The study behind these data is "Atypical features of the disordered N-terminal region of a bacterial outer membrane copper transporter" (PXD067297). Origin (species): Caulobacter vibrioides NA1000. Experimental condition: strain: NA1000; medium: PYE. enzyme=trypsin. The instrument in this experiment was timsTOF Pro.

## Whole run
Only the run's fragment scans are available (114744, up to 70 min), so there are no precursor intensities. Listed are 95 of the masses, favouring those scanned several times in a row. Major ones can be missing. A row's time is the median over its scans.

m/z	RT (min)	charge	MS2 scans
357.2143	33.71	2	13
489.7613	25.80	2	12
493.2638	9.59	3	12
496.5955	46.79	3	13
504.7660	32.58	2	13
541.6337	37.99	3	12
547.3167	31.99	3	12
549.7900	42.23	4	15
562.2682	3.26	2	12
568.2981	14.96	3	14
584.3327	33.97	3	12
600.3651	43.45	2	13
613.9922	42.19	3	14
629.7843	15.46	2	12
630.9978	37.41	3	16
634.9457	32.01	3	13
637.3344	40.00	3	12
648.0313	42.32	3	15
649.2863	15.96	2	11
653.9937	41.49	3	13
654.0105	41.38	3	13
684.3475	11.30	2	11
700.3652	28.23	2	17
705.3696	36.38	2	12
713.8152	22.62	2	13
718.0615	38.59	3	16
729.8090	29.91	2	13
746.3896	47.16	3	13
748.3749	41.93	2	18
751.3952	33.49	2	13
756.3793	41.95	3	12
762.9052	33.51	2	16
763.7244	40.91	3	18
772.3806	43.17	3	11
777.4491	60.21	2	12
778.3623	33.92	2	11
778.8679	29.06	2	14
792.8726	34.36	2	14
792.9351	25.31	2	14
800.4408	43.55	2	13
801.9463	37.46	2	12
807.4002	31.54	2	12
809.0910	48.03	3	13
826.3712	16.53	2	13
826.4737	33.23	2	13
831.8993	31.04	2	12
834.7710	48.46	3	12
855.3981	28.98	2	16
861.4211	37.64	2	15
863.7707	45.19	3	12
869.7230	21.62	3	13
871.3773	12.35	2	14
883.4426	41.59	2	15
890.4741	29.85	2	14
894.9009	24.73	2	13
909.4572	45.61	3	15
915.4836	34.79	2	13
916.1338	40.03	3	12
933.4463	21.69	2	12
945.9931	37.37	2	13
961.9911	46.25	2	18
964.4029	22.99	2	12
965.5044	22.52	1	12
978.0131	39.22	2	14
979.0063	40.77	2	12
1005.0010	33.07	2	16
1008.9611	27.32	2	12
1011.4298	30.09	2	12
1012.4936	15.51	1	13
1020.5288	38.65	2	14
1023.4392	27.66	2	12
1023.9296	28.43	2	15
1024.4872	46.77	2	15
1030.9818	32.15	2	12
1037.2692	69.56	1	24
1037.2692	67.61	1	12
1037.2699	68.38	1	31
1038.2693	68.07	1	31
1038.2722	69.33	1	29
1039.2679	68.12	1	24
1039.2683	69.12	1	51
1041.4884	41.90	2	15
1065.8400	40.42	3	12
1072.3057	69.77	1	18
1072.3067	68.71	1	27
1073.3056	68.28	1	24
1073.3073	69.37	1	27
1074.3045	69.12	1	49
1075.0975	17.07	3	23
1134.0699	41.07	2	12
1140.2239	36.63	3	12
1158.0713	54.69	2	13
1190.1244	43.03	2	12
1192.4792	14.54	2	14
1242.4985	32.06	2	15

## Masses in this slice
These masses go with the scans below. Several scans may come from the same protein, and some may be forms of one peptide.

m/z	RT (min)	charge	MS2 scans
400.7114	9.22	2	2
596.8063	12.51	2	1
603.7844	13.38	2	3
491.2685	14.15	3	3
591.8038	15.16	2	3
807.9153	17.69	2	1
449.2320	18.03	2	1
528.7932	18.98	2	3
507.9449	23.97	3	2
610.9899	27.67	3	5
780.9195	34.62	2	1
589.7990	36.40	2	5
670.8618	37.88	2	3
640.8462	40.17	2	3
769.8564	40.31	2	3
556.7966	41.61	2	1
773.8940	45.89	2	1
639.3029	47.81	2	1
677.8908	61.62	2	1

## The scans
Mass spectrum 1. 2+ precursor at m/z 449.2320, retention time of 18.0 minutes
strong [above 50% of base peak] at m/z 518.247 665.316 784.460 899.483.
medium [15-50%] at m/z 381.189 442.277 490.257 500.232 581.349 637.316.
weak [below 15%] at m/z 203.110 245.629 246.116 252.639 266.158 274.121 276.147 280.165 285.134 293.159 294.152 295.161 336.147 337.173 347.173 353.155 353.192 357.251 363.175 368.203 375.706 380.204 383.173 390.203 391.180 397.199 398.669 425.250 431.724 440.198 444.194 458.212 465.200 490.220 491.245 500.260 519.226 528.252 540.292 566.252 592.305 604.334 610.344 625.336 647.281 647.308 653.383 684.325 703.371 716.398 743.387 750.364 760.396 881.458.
Plausible peptides:
#1 HGVSHFIT (confidence 0.99)
Assignments:
  703.371 y6
  760.396 y7
  294.152 b3
  381.189 b4
  518.247 b5
  665.316 b6
  276.147 b3-H2O
  363.175 b4-H2O
  500.232 b5-H2O
  647.308 b6-H2O
  266.158 a3
  353.192 a4
  637.316 a6

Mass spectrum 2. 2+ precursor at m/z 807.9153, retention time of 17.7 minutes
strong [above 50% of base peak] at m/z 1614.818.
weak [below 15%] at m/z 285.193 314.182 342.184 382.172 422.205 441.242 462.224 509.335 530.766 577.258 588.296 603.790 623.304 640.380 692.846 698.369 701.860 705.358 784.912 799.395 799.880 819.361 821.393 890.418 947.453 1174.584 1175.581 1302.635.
Plausible peptides:
#1 GGVVGANIGANKDATDR (confidence 0.99)
Assignments:
  462.224 y4
  577.258 y5
  705.358 y6
  890.418 y8
  947.453 y9
  530.766 y10++
  1174.584 y11
  623.304 y12++
  1302.635 y13
  441.242 b6
  692.846 y14-NH3++
  799.395 parent-NH3++
  1614.818 parent
  314.182 int(ANK)

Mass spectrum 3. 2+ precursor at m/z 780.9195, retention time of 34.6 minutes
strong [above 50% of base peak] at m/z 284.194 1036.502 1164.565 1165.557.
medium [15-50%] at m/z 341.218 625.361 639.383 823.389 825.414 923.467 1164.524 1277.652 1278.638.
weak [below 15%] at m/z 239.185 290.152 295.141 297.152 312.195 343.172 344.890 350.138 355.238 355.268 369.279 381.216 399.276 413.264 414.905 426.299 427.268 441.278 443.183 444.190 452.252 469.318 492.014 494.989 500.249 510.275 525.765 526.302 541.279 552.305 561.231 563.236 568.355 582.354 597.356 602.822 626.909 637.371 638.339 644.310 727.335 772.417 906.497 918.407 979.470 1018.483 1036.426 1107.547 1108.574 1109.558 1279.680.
Plausible peptides:
#1 VALIGAGGVADGAGAYAK (confidence 0.99)
Assignments:
  381.216 y3
  452.252 y4
  823.389 y9
  979.470 y11
  1036.502 y12
  1107.547 y13
  1164.565 y14
  1277.652 y15
  284.194 b3
  582.354 b7
  639.383 b8
  1018.483 y12-H2O
  906.497 b11-H2O
  772.417 parent-NH3++

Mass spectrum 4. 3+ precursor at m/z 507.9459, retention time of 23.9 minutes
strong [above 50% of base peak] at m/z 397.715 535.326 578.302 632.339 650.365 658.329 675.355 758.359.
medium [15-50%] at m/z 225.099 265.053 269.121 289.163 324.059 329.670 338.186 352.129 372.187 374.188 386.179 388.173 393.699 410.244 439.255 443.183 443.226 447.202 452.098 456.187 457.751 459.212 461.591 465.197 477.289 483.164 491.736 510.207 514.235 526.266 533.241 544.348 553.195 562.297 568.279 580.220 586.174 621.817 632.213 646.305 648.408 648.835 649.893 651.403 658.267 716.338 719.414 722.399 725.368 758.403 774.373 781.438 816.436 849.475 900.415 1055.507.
Plausible peptides:
#1 SKKDLFQPQQFR (confidence 0.90)
Assignments:
  578.302 y4
  675.355 y5
  338.186 y5++
  719.414 b6
  658.329 y5-NH3
  329.670 y5-NH3++
  393.699 y6-NH3++

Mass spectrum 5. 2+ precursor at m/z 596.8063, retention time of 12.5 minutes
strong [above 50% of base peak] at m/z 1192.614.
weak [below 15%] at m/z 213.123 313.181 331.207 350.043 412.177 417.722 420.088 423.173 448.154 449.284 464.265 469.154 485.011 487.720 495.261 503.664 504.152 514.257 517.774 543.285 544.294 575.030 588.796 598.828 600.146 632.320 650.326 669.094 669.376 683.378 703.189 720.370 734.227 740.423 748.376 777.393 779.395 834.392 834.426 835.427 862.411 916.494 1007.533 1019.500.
Plausible peptides:
#1 TGTVGPHPDGVR (confidence 0.90)
Assignments:
  331.207 y3
  543.285 y5
  777.393 y7
  834.426 y8
  417.722 y8++
  517.774 y10++
  650.326 b7
  862.411 b9
  495.261 b6-H2O
  632.320 b7-H2O
  1192.614 parent

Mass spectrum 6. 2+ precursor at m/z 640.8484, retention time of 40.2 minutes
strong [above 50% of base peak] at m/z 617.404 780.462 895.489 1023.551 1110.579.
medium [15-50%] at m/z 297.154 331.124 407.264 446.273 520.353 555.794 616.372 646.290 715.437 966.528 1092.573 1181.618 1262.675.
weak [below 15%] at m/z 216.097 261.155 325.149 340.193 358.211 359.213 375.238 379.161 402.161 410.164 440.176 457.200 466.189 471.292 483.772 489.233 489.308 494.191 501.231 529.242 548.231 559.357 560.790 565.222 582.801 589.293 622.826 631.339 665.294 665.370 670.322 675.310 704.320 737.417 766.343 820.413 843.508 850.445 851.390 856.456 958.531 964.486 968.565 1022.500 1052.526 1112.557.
Plausible peptides:
#1 VASGADYPIFLK (confidence 0.99)
Assignments:
  407.264 y3
  520.353 y4
  617.404 y5
  780.462 y6
  895.489 y7
  966.528 y8
  483.772 y8++
  1023.551 y9
  1110.579 y10
  555.794 y10++
  1181.618 y11
  501.231 b6
  1092.573 y10-H2O
  582.801 y11-NH3++
  297.154 b4-H2O
  646.290 b7-H2O
  216.097 int(ASG)
  331.124 int(SGAD)
  358.211 int(PIF)
  489.233 int(DYPI)

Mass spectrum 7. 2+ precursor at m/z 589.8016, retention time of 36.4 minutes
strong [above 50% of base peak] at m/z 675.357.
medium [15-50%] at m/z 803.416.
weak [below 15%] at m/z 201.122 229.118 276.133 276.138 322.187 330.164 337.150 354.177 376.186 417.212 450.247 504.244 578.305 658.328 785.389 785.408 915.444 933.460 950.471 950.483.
Against scan 4, the neutral mass is about 343.23 Da lighter. Shared peaks include that scan's y4 and y5. Shifted by that mass: scan 4's b6 to 376.186 (b3 here).
Plausible peptides:
#1 DLFQPQQFR (confidence 0.99)
Assignments:
  322.187 y2
  450.247 y3
  578.305 y4
  675.357 y5
  803.416 y6
  950.483 y7
  229.118 b2
  376.186 b3
  504.244 b4
  658.328 y5-NH3
  933.460 y7-NH3
  201.122 a2
  276.133 int(FQ)
  354.177 int(QPQ)

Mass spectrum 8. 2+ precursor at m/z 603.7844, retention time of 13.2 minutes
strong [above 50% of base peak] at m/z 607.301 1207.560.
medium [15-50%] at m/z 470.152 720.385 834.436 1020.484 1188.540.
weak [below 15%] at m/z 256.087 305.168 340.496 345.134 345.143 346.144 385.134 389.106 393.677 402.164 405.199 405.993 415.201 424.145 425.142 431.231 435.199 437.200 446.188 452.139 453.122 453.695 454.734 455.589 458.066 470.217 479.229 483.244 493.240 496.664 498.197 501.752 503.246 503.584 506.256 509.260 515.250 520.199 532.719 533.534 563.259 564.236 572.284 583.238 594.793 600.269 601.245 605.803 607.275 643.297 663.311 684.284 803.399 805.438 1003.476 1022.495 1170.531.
Plausible peptides:
#1 GEGENITTTER (confidence 0.99)
Assignments:
  506.256 y4
  607.301 y5
  720.385 y6
  834.436 y7
  1020.484 y9
  600.269 b6
  1003.476 y9-NH3
  501.752 y9-H2O++
  470.152 b5-NH3
  583.238 b6-NH3
  684.284 b7-NH3

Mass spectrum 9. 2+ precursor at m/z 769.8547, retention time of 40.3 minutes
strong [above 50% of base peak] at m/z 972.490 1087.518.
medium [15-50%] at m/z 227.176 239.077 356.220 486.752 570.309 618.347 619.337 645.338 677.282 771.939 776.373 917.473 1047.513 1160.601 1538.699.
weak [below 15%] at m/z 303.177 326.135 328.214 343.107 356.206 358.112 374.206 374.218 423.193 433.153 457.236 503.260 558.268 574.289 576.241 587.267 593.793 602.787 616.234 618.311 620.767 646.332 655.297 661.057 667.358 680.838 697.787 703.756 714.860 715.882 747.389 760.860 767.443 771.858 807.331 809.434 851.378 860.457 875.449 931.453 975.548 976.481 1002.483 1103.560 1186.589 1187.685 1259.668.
Plausible peptides:
#1 MGFNN(+0.98)GGLEPFAQR (confidence 0.65)
#2 MGFN(+0.98)NGGLEPFAQR (confidence 0.20)
The doubt is over which residue is modified.
Assignments for the first candidate:
  303.177 y2
  374.218 y3
  618.347 y5
  747.389 y6
  860.457 y7
  917.473 y8
  356.206 y3-H2O
  433.153 b4-NH3
  760.860 parent-H2O++

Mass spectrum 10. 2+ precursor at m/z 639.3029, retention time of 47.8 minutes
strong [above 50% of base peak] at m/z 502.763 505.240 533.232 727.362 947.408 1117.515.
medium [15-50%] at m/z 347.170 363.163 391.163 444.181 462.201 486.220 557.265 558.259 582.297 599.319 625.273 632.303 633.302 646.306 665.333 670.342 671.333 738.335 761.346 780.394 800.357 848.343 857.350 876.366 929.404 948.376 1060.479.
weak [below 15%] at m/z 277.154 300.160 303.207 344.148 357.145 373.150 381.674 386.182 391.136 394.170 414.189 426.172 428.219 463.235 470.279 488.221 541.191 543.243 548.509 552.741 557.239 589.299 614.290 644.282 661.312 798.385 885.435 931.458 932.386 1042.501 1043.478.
Plausible peptides:
#1 ADGFAAVEDAIGAA (confidence 0.99)
Assignments:
  646.306 y7
  391.163 b4
  462.201 b5
  533.232 b6
  632.303 b7
  761.346 b8
  876.366 b9
  947.408 b10
  1060.479 b11
  1117.515 b12
  727.362 y8-H2O
  798.385 y9-H2O
  373.150 b4-H2O
  444.181 b5-H2O
  614.290 b7-H2O
  929.404 b10-H2O
  1042.501 b11-H2O
  363.163 a4
  505.240 a6
  344.148 int(VED)
  347.170 int(GFAA)

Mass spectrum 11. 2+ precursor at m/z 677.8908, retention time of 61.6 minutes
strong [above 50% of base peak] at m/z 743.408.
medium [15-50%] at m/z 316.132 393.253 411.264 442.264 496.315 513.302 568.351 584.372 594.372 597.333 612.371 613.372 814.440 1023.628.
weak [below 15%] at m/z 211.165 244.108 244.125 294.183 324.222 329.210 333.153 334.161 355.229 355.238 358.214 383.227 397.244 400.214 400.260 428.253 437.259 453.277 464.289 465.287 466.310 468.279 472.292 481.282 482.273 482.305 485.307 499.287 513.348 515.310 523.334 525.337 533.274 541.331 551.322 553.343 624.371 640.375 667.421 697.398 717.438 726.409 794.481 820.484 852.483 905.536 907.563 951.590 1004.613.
Plausible peptides:
#1 VSGLALAPLTVWGA (confidence 0.85)
Assignments:
  333.153 y3
  533.274 y5
  743.408 y7
  814.440 y8
  244.125 b3
  428.253 b5
  541.331 b6
  612.371 b7
  523.334 b6-H2O
  594.372 b7-H2O
  905.536 b10-H2O
  1004.613 b11-H2O
  584.372 a7
  383.227 int(APLT)
  597.333 int(PLTVW)

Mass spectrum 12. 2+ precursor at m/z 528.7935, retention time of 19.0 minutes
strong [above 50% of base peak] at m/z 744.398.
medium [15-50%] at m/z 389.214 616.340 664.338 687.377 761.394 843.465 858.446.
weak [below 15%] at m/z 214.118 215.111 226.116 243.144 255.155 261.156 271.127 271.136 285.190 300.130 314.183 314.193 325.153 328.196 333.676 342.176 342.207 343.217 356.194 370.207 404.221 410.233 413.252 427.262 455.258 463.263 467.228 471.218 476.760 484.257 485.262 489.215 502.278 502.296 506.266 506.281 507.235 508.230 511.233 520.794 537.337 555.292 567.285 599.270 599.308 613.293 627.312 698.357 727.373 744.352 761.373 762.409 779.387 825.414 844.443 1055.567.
Relative to scan 2, the neutral mass is about 558.24 Da lighter. Shifted by that mass: scan 2's y9 to 389.214 (y4 here), y11 to 616.340 (y6 here), y13 to 744.398 (y8 here).
Plausible peptides:
#1 GGVVGANIGANK (confidence 0.99)
Assignments:
  261.156 y2
  389.214 y4
  502.296 y5
  616.340 y6
  687.377 y7
  744.398 y8
  843.465 y9
  214.118 b3
  370.207 b5
  555.292 b7
  243.144 y2-H2O
  314.183 y3-H2O
  599.308 y6-NH3
  727.373 y8-NH3
  463.263 y10-NH3++
  342.176 int(VGAN)
  356.194 int(GANI)

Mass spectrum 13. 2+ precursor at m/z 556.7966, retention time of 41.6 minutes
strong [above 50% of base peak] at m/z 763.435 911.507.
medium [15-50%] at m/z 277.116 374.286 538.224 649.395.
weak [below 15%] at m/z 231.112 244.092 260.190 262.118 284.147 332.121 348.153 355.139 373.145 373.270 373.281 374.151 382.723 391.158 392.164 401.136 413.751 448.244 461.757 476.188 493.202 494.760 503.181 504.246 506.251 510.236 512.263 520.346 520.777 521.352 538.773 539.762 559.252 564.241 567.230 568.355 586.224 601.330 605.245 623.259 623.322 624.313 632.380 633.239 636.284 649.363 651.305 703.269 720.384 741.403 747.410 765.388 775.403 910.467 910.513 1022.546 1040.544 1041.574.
Plausible peptides: none found
A peptide near this m/z would explain some peaks: AEFNEFLLK, charge 2, m/z 555.79; its peaks: b3 348.153, y3 373.281, y4 520.346, y5 649.395, y6 763.435

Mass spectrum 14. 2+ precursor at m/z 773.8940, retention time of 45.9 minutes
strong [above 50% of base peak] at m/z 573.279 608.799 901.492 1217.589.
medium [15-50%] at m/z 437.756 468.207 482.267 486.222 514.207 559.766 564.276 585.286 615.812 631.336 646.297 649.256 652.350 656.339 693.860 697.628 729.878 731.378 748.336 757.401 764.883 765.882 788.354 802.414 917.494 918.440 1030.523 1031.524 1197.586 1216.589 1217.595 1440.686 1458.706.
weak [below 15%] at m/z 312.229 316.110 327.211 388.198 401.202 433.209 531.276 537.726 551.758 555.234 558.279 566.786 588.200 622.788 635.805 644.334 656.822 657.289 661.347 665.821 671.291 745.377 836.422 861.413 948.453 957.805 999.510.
Compared with scan 10, the neutral mass is about 269.18 Da heavier. Recurring here: that scan's y7. Moved by the same mass: scan 10's b5 to 731.378 (b7 here), b6 to 802.414 (b8 here), b7 to 901.492 (b9 here), b8 to 1030.523 (b10 here), b10 to 1216.589 (b12 here).
Plausible peptides:
#1 LRADGFAAVEDAIGAA (confidence 0.90)
Assignments:
  646.297 y7
  745.377 y8
  731.378 b7
  802.414 b8
  901.492 b9
  1030.523 b10
  573.279 b11++
  1216.589 b12
  608.799 b12++
  693.860 b14++
  564.276 b11-H2O++
  656.339 b13-H2O++
  656.822 b13-NH3++
  1440.686 b15-NH3
  764.883 parent-H2O++
  316.110 int(EDA)
  1031.524 b10 isotope
  1217.595 b12 isotope

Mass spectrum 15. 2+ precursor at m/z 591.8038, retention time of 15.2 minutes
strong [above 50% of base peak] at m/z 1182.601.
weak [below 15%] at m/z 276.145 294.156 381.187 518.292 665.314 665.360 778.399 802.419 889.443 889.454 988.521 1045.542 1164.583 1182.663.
Compared with scan 1, the neutral mass is about 285.14 Da heavier. Shared peaks include that scan's b3, b4 and b6. Shifted by that mass: scan 1's y6 to 988.521 (y8 here), y7 to 1045.542 (y9 here).
Plausible peptides:
#1 HGVSHFITER (confidence 0.99)
Assignments:
  518.292 y4
  665.360 y5
  802.419 y6
  889.454 y7
  988.521 y8
  1045.542 y9
  294.156 b3
  381.187 b4
  665.314 b6
  778.399 b7
  276.145 b3-H2O
  1182.601 parent

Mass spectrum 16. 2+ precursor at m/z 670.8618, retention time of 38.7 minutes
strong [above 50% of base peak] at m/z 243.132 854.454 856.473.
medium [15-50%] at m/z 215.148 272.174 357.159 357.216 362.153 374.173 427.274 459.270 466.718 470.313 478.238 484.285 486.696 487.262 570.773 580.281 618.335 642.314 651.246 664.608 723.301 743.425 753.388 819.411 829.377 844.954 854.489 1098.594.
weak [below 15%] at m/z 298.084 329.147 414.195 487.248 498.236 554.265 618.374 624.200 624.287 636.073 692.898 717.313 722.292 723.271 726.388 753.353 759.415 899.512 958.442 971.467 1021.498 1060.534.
Plausible peptides:
#1 LEMIPDTAPVVR (confidence 0.45)
Assignments:
  470.313 y4
  854.489 y8
  484.285 y9++
  1098.594 y10
  243.132 b2
  374.173 b3
  487.262 b4
  459.270 a4

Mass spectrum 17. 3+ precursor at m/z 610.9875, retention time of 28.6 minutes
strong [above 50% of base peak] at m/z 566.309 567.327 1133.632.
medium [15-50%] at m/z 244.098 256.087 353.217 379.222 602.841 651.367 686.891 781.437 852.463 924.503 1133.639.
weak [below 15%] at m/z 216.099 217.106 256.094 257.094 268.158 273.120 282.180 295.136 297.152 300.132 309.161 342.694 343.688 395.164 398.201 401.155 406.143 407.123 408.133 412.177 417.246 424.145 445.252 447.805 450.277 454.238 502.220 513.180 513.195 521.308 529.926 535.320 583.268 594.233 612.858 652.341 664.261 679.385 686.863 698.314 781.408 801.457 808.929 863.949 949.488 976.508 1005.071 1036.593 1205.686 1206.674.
Plausible peptides:
#1 SQGADAPAPLAAPHLTSAR (confidence 0.99)
Assignments:
  342.694 y6++
  781.437 y7
  852.463 y8
  1036.593 y10
  1133.639 y11
  567.327 y11++
  602.841 y12++
  651.367 y13++
  686.891 y14++
  216.099 b2
  273.120 b3
  698.314 b8
  863.949 y18-NH3++
  256.094 b3-NH3
  513.195 b6-NH3
  282.180 int(APL)
  353.217 int(APLA)
  521.308 int(PAPLAA)

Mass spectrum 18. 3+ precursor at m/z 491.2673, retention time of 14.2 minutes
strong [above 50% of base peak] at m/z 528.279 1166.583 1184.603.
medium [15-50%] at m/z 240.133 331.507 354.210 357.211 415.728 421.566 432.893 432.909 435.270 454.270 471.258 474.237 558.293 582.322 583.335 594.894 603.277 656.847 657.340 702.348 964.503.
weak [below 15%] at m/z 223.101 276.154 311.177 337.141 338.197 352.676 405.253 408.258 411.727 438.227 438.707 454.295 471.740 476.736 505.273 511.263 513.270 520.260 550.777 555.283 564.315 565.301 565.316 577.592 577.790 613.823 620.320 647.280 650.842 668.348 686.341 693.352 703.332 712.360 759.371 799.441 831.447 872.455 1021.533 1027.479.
Plausible peptides: unknown

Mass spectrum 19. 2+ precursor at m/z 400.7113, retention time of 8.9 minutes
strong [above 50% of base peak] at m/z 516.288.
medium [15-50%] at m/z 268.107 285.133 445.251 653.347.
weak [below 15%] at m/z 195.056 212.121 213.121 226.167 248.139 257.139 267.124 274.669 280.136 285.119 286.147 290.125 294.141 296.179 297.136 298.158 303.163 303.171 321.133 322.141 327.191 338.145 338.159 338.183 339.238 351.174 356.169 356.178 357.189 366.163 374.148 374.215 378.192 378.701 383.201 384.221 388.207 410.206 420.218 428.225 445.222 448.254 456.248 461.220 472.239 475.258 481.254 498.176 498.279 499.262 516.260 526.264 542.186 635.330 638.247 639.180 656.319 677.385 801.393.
Plausible peptides:
#1 FHAAAAGR (confidence 0.99)
Assignments:
  374.215 y4
  445.251 y5
  516.288 y6
  653.347 y7
  285.133 b2
  356.169 b3
  286.147 y3-NH3
  357.189 y4-NH3
  428.225 y5-NH3
  499.262 y6-NH3
  267.124 b2-H2O
  338.159 b3-H2O
  257.139 a2
  351.174 int(HAAA)

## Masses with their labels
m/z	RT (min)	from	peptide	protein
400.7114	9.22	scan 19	FHAAAAGR	Dihydroorotate dehydrogenase (quinone) (A0A0H3C744)
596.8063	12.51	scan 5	TGTVGPHPDGVR	Acetyl-coenzyme A synthetase (A0A0H3C820)
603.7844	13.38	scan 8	GEGENITTTER	Conserved hypothetical membrane protein (A0A0H3CB05)
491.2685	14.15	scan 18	unknown	-
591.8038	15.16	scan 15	HGVSHFITER	Succinate dehydrogenase hydrophobic membrane anchor subunit (A0A0H3CDM8)
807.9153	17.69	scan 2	GGVVGANIGANKDATDR	Dihydroorotate dehydrogenase (quinone) (A0A0H3C744)
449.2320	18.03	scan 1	HGVSHFIT	Succinate dehydrogenase hydrophobic membrane anchor subunit (A0A0H3CDM8)
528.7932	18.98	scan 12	GGVVGANIGANK	Dihydroorotate dehydrogenase (quinone) (A0A0H3C744)
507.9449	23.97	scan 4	SKKDLFQPQQFR	Succinate dehydrogenase hydrophobic membrane anchor subunit (A0A0H3CDM8)
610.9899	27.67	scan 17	SQGADAPAPLAAPHLTSAR	Conserved hypothetical membrane protein (A0A0H3CB05)
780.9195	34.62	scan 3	VALIGAGGVADGAGAYAK	Dihydroorotate dehydrogenase (quinone) (A0A0H3C744)
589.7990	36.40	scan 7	DLFQPQQFR	Succinate dehydrogenase hydrophobic membrane anchor subunit (A0A0H3CDM8)
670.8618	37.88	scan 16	LEMIPDTAPVVR (only a guess)	Conserved hypothetical membrane protein (A0A0H3CB05), if the peptide is right
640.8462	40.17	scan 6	VASGADYPIFLK	Dihydroorotate dehydrogenase (quinone) (A0A0H3C744)
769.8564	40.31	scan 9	MGFNN(+0.98)GGLEPFAQR (site uncertain)	Dihydroorotate dehydrogenase (quinone) (A0A0H3C744)
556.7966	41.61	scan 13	unknown	-
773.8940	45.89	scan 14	LRADGFAAVEDAIGAA	Dihydroorotate dehydrogenase (quinone) (A0A0H3C744)
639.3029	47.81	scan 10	ADGFAAVEDAIGAA	Dihydroorotate dehydrogenase (quinone) (A0A0H3C744)
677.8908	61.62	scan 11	VSGLALAPLTVWGA	Succinate dehydrogenase hydrophobic membrane anchor subunit (A0A0H3CDM8)

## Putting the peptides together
- Scans 1, 4, 7, 11 and 15: 5 peptides of Succinate dehydrogenase hydrophobic membrane anchor subunit (CCNA_03643, A0A0H3CDM8). These scans cover residues 14-25 and 39-62 of its 151 residues.
- Scans 2, 3, 6, 9, 10, 12, 14 and 19: 8 peptides of Dihydroorotate dehydrogenase (quinone) (CCNA_00562, A0A0H3C744). These scans cover residues 111-124, 132-148, 203-214, 279-304 and 337-352 of its 352 residues.
- Scans 8 and 17: 2 peptides of Conserved hypothetical membrane protein (CCNA_02920, A0A0H3CB05). These scans cover residues 154-172 and 314-324 of its 723 residues. Scan 16 may belong here too.